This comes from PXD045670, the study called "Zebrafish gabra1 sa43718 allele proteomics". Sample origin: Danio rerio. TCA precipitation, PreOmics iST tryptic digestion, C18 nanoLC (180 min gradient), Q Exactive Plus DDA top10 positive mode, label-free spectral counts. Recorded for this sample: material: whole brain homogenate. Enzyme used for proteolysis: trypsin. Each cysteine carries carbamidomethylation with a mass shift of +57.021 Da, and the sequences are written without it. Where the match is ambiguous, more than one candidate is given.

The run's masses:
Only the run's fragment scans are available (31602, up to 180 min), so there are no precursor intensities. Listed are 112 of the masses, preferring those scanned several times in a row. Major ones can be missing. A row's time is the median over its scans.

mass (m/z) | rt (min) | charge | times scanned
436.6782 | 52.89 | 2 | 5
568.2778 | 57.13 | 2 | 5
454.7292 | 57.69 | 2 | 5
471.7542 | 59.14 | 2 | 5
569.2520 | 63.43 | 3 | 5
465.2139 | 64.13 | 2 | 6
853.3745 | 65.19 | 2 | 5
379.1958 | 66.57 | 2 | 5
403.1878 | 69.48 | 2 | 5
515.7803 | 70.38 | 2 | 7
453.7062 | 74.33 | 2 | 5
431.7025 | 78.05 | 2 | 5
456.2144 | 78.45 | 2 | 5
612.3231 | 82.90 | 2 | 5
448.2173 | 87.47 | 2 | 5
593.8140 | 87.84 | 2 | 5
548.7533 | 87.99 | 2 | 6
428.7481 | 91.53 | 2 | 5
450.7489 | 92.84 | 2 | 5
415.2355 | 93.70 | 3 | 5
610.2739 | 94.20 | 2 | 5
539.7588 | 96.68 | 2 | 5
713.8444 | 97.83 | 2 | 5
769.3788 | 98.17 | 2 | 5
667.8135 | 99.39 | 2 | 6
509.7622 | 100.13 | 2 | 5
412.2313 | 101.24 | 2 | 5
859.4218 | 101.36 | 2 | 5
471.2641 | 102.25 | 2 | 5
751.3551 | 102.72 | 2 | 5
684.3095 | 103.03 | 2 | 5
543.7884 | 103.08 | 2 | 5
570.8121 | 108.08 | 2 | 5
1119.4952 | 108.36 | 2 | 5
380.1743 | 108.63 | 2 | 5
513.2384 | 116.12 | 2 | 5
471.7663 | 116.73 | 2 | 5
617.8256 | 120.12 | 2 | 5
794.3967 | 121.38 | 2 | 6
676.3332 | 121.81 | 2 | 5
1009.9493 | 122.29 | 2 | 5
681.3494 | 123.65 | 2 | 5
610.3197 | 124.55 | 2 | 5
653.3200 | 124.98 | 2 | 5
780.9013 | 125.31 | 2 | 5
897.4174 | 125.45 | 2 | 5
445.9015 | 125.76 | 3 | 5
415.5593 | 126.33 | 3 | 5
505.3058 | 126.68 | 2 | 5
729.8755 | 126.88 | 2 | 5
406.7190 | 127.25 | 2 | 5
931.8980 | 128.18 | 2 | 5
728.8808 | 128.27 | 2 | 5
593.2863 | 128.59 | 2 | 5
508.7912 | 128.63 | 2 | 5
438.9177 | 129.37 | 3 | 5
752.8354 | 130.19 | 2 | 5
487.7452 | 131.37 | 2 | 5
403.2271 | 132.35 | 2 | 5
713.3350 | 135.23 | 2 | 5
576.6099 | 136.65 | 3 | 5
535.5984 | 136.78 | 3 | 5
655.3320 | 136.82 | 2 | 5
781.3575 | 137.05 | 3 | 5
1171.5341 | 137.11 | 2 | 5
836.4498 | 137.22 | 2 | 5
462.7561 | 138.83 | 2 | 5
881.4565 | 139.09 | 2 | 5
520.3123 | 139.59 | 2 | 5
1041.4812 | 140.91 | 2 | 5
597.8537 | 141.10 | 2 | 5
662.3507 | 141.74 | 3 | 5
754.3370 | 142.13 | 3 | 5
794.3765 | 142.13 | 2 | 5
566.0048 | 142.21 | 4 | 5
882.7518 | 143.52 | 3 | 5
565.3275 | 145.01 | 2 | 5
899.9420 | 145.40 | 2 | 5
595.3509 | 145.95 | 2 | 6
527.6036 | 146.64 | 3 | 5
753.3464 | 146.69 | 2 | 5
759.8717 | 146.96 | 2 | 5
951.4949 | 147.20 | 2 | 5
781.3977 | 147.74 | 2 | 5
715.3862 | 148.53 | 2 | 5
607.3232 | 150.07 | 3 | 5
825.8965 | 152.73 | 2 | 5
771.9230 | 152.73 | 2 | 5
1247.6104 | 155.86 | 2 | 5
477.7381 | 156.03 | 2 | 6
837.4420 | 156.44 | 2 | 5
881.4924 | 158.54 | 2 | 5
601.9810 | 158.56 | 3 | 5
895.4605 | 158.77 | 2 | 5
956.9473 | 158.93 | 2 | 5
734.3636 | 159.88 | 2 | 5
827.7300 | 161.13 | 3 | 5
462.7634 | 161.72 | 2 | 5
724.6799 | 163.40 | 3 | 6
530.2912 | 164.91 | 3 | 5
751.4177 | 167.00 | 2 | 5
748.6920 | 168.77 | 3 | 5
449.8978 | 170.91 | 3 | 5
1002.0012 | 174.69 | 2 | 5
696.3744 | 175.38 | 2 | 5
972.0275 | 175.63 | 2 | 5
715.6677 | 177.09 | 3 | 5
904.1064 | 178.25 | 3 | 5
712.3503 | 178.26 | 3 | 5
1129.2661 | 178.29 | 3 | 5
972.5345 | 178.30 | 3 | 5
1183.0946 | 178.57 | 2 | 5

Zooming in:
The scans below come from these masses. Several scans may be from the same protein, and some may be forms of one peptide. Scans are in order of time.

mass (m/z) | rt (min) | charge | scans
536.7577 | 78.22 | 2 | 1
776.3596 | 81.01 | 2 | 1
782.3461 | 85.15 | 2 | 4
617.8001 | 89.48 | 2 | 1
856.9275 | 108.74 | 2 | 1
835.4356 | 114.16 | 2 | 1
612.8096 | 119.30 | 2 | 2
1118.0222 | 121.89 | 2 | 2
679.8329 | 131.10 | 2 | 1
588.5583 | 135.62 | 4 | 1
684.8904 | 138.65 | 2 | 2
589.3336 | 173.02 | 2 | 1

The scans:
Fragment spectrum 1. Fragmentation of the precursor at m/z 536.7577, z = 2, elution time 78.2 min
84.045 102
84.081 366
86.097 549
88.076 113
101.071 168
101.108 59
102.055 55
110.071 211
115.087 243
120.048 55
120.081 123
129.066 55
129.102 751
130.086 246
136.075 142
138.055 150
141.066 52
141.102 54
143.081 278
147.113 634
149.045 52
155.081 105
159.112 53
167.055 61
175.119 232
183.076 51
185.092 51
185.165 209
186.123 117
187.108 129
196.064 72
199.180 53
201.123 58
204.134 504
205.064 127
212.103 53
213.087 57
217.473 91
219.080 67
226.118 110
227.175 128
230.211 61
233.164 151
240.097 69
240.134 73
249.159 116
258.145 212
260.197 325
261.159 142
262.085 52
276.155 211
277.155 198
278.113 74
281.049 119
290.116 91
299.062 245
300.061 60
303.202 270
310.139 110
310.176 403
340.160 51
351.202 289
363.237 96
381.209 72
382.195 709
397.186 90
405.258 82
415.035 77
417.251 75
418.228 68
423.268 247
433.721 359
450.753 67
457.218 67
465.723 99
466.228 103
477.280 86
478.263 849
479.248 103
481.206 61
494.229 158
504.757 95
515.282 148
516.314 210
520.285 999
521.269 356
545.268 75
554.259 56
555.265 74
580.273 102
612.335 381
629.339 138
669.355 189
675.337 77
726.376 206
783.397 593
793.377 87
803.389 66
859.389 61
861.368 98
Possible sequences:
#1 AAM[Oxidation]GGGPPDVGK (prob. 0.99)
From: Complexin 2 (cplx2a, Q6DHG4)
Fragment assignments: [(147.113, "y1"), (204.134, "y2"), (303.202, "y3"), (418.228, "y4"), (515.282, "y5"), (612.335, "y6"), (669.355, "y7"), (726.376, "y8"), (783.397, "y9"), (465.723, "y10++"), (143.081, "b2"), (290.116, "b3"), (129.102, "y1-H2O"), (130.086, "y1-NH3"), (186.123, "y2-H2O"), (187.108, "y2-NH3"), (433.721, "y10-CH4SO++"), (226.118, "b3-CH4SO"), (340.160, "b5-CH4SO"), (115.087, "a2"), (504.757, "precursor-CH4SO++"), (212.103, "GGP internal"), (262.085, "M[Oxidation]GG internal"), (310.139, "PPD internal"), (466.228, "PPDVG internal"), (84.081, "imm K-NH3"), (101.108, "imm K")]

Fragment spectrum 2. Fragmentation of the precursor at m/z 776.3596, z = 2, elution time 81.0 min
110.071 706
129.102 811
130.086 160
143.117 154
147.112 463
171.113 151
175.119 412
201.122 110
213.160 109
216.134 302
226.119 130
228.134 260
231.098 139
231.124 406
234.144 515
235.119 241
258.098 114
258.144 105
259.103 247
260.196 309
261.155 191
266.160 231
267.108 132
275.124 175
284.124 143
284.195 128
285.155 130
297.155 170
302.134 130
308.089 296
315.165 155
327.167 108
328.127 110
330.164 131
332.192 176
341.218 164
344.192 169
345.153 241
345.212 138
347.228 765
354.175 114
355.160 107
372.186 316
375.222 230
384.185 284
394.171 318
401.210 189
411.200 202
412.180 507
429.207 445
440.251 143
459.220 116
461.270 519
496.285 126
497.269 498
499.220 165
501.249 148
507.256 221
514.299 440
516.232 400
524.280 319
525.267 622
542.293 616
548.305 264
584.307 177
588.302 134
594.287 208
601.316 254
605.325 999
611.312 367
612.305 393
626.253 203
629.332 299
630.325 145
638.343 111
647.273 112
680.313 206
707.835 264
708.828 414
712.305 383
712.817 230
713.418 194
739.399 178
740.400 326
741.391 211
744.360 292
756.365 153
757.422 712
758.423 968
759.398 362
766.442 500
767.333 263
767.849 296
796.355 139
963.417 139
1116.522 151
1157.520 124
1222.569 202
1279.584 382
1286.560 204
Possible sequences:
#1 KHEDFVTTM[Oxidation]DANK (prob. 0.90)
From: Spectrin beta chain (sptb, A0A8M2B5B6)
Fragment assignments: [(147.112, "y1"), (261.155, "y2"), (332.192, "y3"), (796.355, "y7"), (1157.520, "y10"), (1286.560, "y11"), (712.305, "y12++"), (266.160, "b2"), (756.365, "b6"), (429.207, "b7++"), (129.102, "y1-H2O"), (130.086, "y1-NH3"), (315.165, "y3-NH3"), (680.313, "y12-CH4SO++"), (744.360, "precursor-CH4SO++"), (767.849, "precursor-NH3++"), (110.071, "imm H")]

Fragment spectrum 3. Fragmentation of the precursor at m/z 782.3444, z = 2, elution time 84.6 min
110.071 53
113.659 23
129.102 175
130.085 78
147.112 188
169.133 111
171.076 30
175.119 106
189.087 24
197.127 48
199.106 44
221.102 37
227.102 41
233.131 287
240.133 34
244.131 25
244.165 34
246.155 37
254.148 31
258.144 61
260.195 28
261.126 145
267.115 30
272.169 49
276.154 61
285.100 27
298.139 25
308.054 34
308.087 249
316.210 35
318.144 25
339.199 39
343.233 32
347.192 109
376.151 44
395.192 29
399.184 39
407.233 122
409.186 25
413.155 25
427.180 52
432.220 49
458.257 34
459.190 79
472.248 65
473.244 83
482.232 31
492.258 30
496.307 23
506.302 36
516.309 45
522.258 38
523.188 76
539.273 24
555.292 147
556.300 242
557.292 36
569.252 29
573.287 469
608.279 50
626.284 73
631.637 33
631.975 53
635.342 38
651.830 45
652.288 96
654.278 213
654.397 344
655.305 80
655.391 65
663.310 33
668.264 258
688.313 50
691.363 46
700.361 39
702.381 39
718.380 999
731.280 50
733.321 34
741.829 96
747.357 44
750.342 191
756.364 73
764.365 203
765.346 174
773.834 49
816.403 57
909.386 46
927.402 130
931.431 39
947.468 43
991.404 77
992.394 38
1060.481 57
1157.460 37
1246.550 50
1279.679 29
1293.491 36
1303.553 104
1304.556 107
Possible sequences:
#1 M[Oxidation]LGGEEDKDPEAEK (prob. 0.99)
From: Complexin 2 (cplx2a, Q6DHG4)
Fragment assignments: [(147.112, "y1"), (276.154, "y2"), (347.192, "y3"), (573.287, "y5"), (688.313, "y6"), (816.403, "y7"), (931.431, "y8"), (1060.481, "y9"), (1246.550, "y11"), (1303.553, "y12"), (652.288, "y12++"), (261.126, "b2"), (318.144, "b3"), (991.404, "b9"), (129.102, "y1-H2O"), (130.085, "y1-NH3"), (258.144, "y2-H2O"), (197.127, "b2-CH4SO"), (254.148, "b3-CH4SO"), (569.252, "b6-CH4SO"), (927.402, "b9-CH4SO"), (233.131, "a2"), (750.342, "precursor-CH4SO++"), (773.834, "precursor-NH3++"), (298.139, "PEA internal"), (427.180, "PEAE internal"), (1304.556, "y12 M+1")]

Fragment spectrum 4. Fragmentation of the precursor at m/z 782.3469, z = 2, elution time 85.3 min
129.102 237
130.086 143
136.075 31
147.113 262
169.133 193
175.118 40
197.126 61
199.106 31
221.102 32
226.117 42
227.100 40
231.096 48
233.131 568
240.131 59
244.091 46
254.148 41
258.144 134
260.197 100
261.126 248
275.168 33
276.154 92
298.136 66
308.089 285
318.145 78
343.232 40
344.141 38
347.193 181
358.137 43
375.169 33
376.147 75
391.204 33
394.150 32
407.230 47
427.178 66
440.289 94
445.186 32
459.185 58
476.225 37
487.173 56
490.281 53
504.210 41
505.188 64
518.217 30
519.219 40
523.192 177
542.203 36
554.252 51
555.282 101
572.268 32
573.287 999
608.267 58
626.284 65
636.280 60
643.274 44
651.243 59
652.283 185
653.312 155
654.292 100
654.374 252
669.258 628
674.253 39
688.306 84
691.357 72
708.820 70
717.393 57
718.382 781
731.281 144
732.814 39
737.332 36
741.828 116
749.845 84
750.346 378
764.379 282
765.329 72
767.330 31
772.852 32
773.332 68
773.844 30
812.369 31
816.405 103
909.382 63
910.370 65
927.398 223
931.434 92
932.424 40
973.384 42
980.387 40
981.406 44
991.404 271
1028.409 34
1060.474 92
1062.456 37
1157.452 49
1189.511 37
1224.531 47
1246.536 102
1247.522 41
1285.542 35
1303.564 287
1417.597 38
Same precursor as scan 3. Shared peaks include that scan's y5, y6, y7, y8, y9, y11, y12 and y12++.
Possible sequences:
#1 M[Oxidation]LGGEEDKDPEAEK (prob. 0.99)
From: Complexin 2 (cplx2a, Q6DHG4)
Fragment assignments: [(147.113, "y1"), (276.154, "y2"), (347.193, "y3"), (573.287, "y5"), (688.306, "y6"), (816.405, "y7"), (931.434, "y8"), (1060.474, "y9"), (1189.511, "y10"), (1246.536, "y11"), (1303.564, "y12"), (652.283, "y12++"), (708.820, "y13++"), (261.126, "b2"), (318.145, "b3"), (375.169, "b4"), (504.210, "b5"), (991.404, "b9"), (1417.597, "b13"), (129.102, "y1-H2O"), (130.086, "y1-NH3"), (258.144, "y2-H2O"), (555.282, "y5-H2O"), (1285.542, "y12-H2O"), (643.274, "y12-H2O++"), (197.126, "b2-CH4SO"), (254.148, "b3-CH4SO"), (927.398, "b9-CH4SO"), (973.384, "b9-H2O"), (1224.531, "b12-CH4SO"), (233.131, "a2"), (750.346, "precursor-CH4SO++"), (773.332, "precursor-H2O++"), (244.091, "GGE internal"), (298.136, "PEA internal"), (427.178, "PEAE internal")]

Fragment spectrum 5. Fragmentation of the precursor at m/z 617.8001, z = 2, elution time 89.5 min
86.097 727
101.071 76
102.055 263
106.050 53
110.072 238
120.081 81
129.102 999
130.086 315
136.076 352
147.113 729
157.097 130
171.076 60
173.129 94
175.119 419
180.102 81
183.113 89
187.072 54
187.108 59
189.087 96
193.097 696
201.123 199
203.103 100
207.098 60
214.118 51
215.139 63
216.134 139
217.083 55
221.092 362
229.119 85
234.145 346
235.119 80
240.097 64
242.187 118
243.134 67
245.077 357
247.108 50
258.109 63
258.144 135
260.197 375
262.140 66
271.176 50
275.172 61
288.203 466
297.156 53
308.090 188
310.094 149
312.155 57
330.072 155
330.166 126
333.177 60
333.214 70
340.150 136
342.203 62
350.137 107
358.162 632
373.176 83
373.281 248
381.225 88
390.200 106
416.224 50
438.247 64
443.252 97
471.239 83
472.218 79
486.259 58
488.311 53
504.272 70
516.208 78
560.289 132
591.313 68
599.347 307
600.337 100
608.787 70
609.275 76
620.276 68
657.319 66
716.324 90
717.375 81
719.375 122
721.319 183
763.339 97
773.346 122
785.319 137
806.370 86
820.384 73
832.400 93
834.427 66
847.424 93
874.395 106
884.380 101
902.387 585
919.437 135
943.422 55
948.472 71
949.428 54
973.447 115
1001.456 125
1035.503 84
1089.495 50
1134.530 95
Possible sequences:
#1 DREDSLGEVSK (prob. 0.98)
From: Spectrin beta chain (sptb, A0A8M2B5B6)
Fragment assignments: [(147.113, "y1"), (234.145, "y2"), (333.214, "y3"), (834.427, "y8"), (560.289, "y10++"), (516.208, "b4"), (716.324, "b6"), (773.346, "b7"), (902.387, "b8"), (1001.456, "b9"), (129.102, "y1-H2O"), (130.086, "y1-NH3"), (216.134, "y2-H2O"), (884.380, "b8-H2O"), (874.395, "a8"), (258.144, "SLG internal"), (373.176, "DSLG internal"), (86.097, "imm L/I"), (102.055, "imm E")]
Likely also present: VGGTSDVEVNEK/2 at m/z 617.30, with b2 157.097, b3 214.118, y3 390.200, y6 717.375, y8 919.437, y11 1134.530

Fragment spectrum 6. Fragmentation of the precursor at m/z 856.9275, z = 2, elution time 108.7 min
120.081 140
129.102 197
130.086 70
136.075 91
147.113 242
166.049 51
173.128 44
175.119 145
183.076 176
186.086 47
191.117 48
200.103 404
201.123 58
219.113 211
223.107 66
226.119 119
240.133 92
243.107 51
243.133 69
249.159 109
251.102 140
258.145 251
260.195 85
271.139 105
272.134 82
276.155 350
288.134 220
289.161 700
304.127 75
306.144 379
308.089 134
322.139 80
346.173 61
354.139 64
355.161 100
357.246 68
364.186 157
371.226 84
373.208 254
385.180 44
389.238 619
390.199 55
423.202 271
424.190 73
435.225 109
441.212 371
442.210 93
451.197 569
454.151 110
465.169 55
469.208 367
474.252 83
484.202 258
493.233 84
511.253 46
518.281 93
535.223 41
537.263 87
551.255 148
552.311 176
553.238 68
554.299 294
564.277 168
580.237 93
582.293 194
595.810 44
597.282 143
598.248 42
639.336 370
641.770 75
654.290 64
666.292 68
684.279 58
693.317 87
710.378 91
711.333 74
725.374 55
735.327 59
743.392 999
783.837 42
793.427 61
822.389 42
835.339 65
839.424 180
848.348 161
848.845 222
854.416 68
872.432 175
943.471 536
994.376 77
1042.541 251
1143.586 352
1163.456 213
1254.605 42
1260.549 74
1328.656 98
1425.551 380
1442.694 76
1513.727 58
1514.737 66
Possible sequences:
#1 AQANGQTVAEPQEEIK (prob. 0.99)
From: Metadherin a (mtdha, A0A2R8QJH1)
Fragment assignments: [(147.113, "y1"), (260.195, "y2"), (389.238, "y3"), (518.281, "y4"), (743.392, "y6"), (872.432, "y7"), (943.471, "y8"), (1042.541, "y9"), (1143.586, "y10"), (1328.656, "y12"), (200.103, "b2"), (271.139, "b3"), (385.180, "b4"), (129.102, "y1-H2O"), (130.086, "y1-NH3"), (371.226, "y3-H2O"), (725.374, "y6-H2O"), (854.416, "y7-H2O"), (183.076, "b2-NH3"), (424.190, "b5-H2O"), (553.238, "b6-NH3"), (243.107, "ANG internal"), (355.161, "EPQ internal"), (484.202, "EPQE internal"), (597.282, "PQEEI internal")]

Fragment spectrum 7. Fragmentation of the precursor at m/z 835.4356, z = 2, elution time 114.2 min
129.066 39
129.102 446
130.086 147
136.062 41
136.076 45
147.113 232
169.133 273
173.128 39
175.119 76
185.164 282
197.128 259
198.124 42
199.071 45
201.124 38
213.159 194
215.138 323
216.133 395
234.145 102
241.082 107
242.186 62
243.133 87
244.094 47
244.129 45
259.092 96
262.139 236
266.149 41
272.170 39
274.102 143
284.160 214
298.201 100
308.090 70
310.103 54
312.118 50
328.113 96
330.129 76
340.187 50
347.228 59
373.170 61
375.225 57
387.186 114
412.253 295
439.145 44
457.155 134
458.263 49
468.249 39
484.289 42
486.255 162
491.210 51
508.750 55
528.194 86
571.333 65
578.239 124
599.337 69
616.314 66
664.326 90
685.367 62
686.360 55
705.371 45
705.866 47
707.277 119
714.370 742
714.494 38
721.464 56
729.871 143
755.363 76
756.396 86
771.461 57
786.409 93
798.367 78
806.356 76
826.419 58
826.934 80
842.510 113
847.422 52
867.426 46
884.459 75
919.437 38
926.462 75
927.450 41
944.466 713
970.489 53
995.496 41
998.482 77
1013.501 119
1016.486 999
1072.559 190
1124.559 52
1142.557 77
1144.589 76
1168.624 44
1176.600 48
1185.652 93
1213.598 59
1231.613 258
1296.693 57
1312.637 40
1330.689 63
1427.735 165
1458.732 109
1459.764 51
Possible sequences:
#1 EIPVSKPLVESNDDK (prob. 0.99)
From: Metadherin a (mtdha, A0A2R8QJH1)
Fragment assignments: [(147.113, "y1"), (262.139, "y2"), (491.210, "y4"), (578.239, "y5"), (707.277, "y6"), (806.356, "y7"), (919.437, "y8"), (1016.486, "y9"), (508.750, "y9++"), (1144.589, "y10"), (1231.613, "y11"), (616.314, "y11++"), (1330.689, "y12"), (1427.735, "y13"), (714.370, "y13++"), (243.133, "b2"), (340.187, "b3"), (129.102, "y1-H2O"), (130.086, "y1-NH3"), (244.129, "y2-H2O"), (998.482, "y9-H2O"), (1213.598, "y11-H2O"), (705.371, "y13-H2O++"), (705.866, "y13-NH3++"), (215.138, "a2"), (826.419, "precursor-H2O++"), (266.149, "PVS-H2O internal"), (284.160, "PVS internal"), (412.253, "PVSK internal")]
Likely also present: VLSGELKPSQEQLDK/2 at m/z 835.95, with b2 213.159, y3 375.225, b5 486.255, b6 599.337, y8 944.466, y9 1072.559, b11 1168.624, y10 1185.652, y13 1458.732

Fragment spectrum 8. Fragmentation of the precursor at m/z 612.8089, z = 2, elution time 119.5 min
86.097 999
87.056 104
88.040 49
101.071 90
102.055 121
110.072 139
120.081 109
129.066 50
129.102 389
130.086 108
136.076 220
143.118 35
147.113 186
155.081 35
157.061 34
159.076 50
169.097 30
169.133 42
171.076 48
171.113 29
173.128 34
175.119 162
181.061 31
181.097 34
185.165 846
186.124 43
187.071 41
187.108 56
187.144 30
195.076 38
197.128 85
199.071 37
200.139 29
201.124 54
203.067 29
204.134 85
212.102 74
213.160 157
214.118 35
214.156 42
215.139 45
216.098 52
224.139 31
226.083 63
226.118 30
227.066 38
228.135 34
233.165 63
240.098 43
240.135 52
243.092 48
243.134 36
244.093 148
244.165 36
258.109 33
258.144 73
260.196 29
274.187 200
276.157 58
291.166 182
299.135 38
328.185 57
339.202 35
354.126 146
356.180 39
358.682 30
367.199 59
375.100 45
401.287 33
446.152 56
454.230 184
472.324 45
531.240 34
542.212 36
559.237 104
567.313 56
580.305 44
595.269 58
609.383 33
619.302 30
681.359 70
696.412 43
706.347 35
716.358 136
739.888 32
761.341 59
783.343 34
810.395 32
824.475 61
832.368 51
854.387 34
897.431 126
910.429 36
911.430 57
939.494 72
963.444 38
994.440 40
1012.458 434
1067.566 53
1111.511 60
Possible sequences:
#1 LVDSENLYSGK (prob. 0.99)
From: Spectrin beta chain (sptb, A0A8M2B5B6)
Fragment assignments: [(147.113, "y1"), (204.134, "y2"), (291.166, "y3"), (454.230, "y4"), (567.313, "y5"), (681.359, "y6"), (810.395, "y7"), (897.431, "y8"), (1012.458, "y9"), (213.160, "b2"), (328.185, "b3"), (129.102, "y1-H2O"), (130.086, "y1-NH3"), (186.124, "y2-H2O"), (187.108, "y2-NH3"), (994.440, "y9-H2O"), (185.165, "a2"), (200.139, "NL-CO internal"), (203.067, "DS internal"), (216.098, "EN-CO internal"), (226.083, "EN-H2O internal"), (228.135, "NL internal"), (244.093, "EN internal"), (446.152, "DSEN internal"), (86.097, "imm L/I"), (87.056, "imm N"), (88.040, "imm D"), (102.055, "imm E"), (136.076, "imm Y")]

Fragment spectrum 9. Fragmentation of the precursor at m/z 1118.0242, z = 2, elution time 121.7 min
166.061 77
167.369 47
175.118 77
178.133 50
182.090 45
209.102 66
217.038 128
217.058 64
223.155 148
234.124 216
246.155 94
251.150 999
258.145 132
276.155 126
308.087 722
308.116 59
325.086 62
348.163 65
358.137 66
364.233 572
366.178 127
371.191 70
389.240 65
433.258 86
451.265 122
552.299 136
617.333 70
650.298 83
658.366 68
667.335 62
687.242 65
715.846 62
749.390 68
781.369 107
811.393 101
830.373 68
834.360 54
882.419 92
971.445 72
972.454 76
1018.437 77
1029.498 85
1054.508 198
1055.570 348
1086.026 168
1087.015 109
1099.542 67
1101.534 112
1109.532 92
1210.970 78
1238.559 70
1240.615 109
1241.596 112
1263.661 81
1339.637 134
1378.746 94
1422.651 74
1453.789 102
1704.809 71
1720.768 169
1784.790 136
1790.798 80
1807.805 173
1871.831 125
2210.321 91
Possible sequences:
#1 LHISPSNM[Oxidation]TNQNTNDYLEK (prob. 0.99)
From: Histone deacetylase 1 (hdac1, A0A2R8QIW0)
Fragment assignments: [(276.155, "y2"), (389.240, "y3"), (552.299, "y4"), (667.335, "y5"), (781.369, "y6"), (882.419, "y7"), (1238.559, "y10"), (1784.790, "y15"), (1871.831, "y16"), (251.150, "b2"), (364.233, "b3"), (451.265, "b4"), (749.390, "b7"), (258.145, "y2-H2O"), (650.298, "y5-NH3"), (1422.651, "y12-CH4SO"), (1720.768, "y15-CH4SO"), (1807.805, "y16-CH4SO"), (433.258, "b4-H2O"), (617.333, "b6-H2O"), (971.445, "b17-H2O++"), (223.155, "a2"), (1086.026, "precursor-CH4SO++")]

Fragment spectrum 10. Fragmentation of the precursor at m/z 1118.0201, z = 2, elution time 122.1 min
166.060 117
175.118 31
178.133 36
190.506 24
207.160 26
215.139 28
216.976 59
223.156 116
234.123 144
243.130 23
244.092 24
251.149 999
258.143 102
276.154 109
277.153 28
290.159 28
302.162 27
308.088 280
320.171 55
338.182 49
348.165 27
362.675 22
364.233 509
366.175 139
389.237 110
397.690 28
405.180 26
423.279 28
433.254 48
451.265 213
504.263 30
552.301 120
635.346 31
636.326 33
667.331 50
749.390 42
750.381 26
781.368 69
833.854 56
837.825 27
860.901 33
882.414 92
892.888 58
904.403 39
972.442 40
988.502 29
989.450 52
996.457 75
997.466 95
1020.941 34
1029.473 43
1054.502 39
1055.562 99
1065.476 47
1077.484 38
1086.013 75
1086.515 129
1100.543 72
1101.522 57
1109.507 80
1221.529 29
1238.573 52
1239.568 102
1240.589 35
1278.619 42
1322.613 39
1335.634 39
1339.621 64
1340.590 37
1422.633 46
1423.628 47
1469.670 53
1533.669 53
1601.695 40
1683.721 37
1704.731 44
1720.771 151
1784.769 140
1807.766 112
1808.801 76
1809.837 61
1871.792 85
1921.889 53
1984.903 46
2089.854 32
Same precursor as scan 9 and at about the same time. Shared peaks include that scan's y2, y3, y4, y5, y6, y7, y15 and y16.
Possible sequences:
#1 LHISPSNM[Oxidation]TNQNTNDYLEK (prob. 0.99)
From: Histone deacetylase 1 (hdac1, A0A2R8QIW0)
Fragment assignments: [(276.154, "y2"), (389.237, "y3"), (552.301, "y4"), (667.331, "y5"), (781.368, "y6"), (882.414, "y7"), (996.457, "y8"), (1784.769, "y15"), (892.888, "y15++"), (1871.792, "y16"), (1984.903, "y17"), (251.149, "b2"), (364.233, "b3"), (451.265, "b4"), (635.346, "b6"), (749.390, "b7"), (997.466, "b9"), (1239.568, "b11"), (1683.721, "b15"), (258.143, "y2-H2O"), (1221.529, "y10-NH3"), (1720.771, "y15-CH4SO"), (433.254, "b4-H2O"), (833.854, "b15-NH3++"), (223.156, "a2"), (1086.013, "precursor-CH4SO++"), (1109.507, "precursor-NH3++"), (277.153, "YL internal"), (320.171, "HIS-H2O internal"), (338.182, "HIS internal"), (1086.515, "precursor-CH4SO++ M+1")]

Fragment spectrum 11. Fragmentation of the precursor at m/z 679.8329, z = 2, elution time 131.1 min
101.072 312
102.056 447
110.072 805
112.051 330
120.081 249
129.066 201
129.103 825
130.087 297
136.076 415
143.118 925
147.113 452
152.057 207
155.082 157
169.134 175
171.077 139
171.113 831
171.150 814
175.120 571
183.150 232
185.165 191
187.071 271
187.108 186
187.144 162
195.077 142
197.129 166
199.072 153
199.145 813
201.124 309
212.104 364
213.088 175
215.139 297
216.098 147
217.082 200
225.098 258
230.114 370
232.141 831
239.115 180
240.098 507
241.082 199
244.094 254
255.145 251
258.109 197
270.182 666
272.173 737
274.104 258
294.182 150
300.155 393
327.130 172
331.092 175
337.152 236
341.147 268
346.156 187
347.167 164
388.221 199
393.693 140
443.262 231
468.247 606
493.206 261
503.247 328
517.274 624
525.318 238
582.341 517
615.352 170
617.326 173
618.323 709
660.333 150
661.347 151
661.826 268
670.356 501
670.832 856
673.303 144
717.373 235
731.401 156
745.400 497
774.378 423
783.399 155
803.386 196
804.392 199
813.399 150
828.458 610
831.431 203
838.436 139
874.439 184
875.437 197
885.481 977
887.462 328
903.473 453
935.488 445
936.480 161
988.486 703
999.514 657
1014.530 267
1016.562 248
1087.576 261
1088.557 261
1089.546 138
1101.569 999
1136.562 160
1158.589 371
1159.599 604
Possible sequences:
#1 QESEGPLTGLDGR (prob. 0.99)
From: Metadherin a (mtdha, A0A2R8QJH1)
Fragment assignments: [(175.120, "y1"), (232.141, "y2"), (347.167, "y3"), (517.274, "y5"), (618.323, "y6"), (731.401, "y7"), (828.458, "y8"), (885.481, "y9"), (1014.530, "y10"), (1101.569, "y11"), (258.109, "b2"), (240.098, "b2-H2O"), (241.082, "b2-NH3"), (327.130, "b3-H2O"), (101.072, "a1"), (230.114, "a2"), (670.832, "precursor-H2O++"), (274.104, "SEG internal"), (102.056, "imm E")]
Likely also present: VVAVNEYGPGVPR/2 at m/z 678.87, with b2 199.145, b3 270.182, y2 272.173, y5 525.318, y6 582.341, y7 745.400, y8 874.439, y9 988.486, y11 1158.589

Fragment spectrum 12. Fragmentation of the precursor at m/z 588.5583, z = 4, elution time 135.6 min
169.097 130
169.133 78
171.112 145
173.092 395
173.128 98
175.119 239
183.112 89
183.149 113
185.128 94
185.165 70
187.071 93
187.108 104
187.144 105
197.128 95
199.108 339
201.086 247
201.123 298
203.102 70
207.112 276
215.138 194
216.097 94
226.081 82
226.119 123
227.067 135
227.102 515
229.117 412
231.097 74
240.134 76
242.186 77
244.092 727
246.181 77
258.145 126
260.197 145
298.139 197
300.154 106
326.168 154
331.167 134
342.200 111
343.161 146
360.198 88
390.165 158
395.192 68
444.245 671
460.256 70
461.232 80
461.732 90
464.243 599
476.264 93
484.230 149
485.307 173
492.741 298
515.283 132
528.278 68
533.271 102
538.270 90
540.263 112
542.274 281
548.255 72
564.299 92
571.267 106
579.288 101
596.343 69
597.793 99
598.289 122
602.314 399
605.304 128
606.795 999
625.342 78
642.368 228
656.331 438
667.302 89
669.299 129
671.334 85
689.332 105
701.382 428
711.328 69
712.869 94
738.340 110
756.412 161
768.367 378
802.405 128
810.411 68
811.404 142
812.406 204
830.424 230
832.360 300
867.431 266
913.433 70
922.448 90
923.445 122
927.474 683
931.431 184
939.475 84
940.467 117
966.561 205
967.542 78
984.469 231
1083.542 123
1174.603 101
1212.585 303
Possible sequences:
#1 KRPEEEGSAVEVIPEVSAPAEK (prob. 0.99)
From: Metadherin a (mtdha, A0A2R8QJH1)
Fragment assignments: [(444.245, "y4"), (515.283, "y5"), (258.145, "y5++"), (602.314, "y6"), (701.382, "y7"), (830.424, "y8"), (927.474, "y9"), (464.243, "y9++"), (913.433, "b8"), (984.469, "b9"), (492.741, "b9++"), (1083.542, "b10"), (542.274, "b10++"), (1212.585, "b11"), (606.795, "b11++"), (656.331, "b12++"), (712.869, "b13++"), (484.230, "b9-NH3++"), (533.271, "b10-H2O++"), (597.793, "b11-H2O++"), (598.289, "b11-NH3++"), (216.097, "GSA internal"), (240.134, "APA internal"), (298.139, "PAE internal"), (300.154, "AVE internal"), (326.168, "PEV internal"), (342.200, "EVI internal")]

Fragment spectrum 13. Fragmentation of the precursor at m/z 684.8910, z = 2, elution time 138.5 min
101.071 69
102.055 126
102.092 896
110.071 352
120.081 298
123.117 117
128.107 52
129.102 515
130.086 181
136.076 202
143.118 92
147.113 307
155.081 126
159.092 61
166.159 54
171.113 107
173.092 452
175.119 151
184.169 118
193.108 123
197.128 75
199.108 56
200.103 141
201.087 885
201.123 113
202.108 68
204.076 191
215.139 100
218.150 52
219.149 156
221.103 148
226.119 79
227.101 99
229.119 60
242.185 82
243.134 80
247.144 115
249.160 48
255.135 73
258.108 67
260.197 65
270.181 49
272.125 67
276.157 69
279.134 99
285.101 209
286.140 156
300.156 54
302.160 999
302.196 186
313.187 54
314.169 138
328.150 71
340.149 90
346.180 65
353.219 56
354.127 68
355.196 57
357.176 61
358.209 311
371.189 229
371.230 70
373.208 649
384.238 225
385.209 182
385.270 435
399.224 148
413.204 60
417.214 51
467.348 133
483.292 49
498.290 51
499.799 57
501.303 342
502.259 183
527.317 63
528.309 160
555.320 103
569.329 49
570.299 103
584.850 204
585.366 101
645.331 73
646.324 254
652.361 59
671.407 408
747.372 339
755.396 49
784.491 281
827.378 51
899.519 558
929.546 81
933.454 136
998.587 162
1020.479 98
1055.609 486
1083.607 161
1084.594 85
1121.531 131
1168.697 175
Possible sequences:
#1 AELGVDLGIKPEK (prob. 0.99)
From: Metadherin a (mtdha, A0A2R8QJH1)
Fragment assignments: [(147.113, "y1"), (276.157, "y2"), (373.208, "y3"), (501.303, "y4"), (671.407, "y6"), (784.491, "y7"), (899.519, "y8"), (998.587, "y9"), (499.799, "y9++"), (1055.609, "y10"), (528.309, "y10++"), (1168.697, "y11"), (584.850, "y11++"), (201.087, "b2"), (314.169, "b3"), (371.189, "b4"), (755.396, "b8"), (129.102, "y1-H2O"), (130.086, "y1-NH3"), (355.196, "y3-H2O"), (483.292, "y4-H2O"), (384.238, "y7-NH3++"), (173.092, "a2"), (270.181, "LGV internal"), (272.125, "GVD internal"), (286.140, "DLG internal"), (300.156, "ELG internal"), (385.209, "LGVD internal"), (399.224, "ELGV internal"), (102.055, "imm E")]

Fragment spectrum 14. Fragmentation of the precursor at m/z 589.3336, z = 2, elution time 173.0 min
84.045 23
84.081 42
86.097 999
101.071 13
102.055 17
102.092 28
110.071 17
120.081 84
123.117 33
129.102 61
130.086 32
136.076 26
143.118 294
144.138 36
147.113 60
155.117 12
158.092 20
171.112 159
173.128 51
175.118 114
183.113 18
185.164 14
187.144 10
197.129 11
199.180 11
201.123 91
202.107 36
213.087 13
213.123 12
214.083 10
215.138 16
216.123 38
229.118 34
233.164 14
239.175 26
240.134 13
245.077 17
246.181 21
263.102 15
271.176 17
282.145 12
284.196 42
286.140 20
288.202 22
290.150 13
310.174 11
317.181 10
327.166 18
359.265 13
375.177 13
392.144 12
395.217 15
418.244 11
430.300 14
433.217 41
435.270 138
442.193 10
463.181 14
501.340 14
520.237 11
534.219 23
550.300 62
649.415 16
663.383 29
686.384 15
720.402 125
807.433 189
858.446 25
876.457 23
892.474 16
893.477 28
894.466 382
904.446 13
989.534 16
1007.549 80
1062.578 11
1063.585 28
Possible sequences:
#1 GLLSSGLDFLR (prob. 0.99)
From: Metadherin a (mtdha, A0A2R8QJH1)
Fragment assignments: [(175.118, "y1"), (288.202, "y2"), (435.270, "y3"), (550.300, "y4"), (663.383, "y5"), (720.402, "y6"), (807.433, "y7"), (894.466, "y8"), (1007.549, "y9"), (171.112, "b2"), (284.196, "b3"), (158.092, "y1-NH3"), (271.176, "y2-NH3"), (418.244, "y3-NH3"), (395.217, "y7-H2O++"), (876.457, "y8-H2O"), (989.534, "y9-H2O"), (143.118, "a2"), (173.128, "LS-CO internal"), (183.113, "LS-H2O internal"), (201.123, "LS internal"), (229.118, "LD internal"), (263.102, "DF internal"), (286.140, "GLD internal"), (86.097, "imm L/I"), (120.081, "imm F")]
Likely also present: IGIDEFAALVK/2 at m/z 588.34, with y1 147.113, y2 246.181, y3 359.265, y4 430.300, y5 501.340, y8 892.474, y10 1062.578

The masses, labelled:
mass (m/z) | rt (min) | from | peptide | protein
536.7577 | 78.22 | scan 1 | AAM[Oxidation]GGGPPDVGK | cplx2a
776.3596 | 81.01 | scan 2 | KHEDFVTTM[Oxidation]DANK | sptb
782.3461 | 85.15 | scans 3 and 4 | M[Oxidation]LGGEEDKDPEAEK | cplx2a
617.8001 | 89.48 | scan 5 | DREDSLGEVSK | sptb
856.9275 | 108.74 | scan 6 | AQANGQTVAEPQEEIK | mtdha
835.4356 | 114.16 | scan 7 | EIPVSKPLVESNDDK | mtdha
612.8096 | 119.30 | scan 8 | LVDSENLYSGK | sptb
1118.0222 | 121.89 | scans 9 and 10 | LHISPSNM[Oxidation]TNQNTNDYLEK | hdac1
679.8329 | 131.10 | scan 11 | QESEGPLTGLDGR | mtdha
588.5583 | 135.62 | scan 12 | KRPEEEGSAVEVIPEVSAPAEK | mtdha
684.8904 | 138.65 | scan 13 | AELGVDLGIKPEK | mtdha
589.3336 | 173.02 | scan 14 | GLLSSGLDFLR | mtdha

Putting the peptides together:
- Scans 1, 3 and 4: 2 peptides of Complexin 2 (cplx2a, Q6DHG4). These scans cover residues 7-32 of its 133 residues.
- Scans 2, 5 and 8: 3 peptides of Spectrin beta chain (sptb, A0A8M2B5B6). These scans cover residues 1184-1194, 1342-1354 and 1367-1377 of its 2481 residues.
- Scans 6, 7, 11, 12, 13 and 14: 6 peptides of Metadherin a (mtdha, A0A2R8QJH1). These scans cover residues 22-45, 121-136, 349-361, 440-454 and 472-493 of its 543 residues.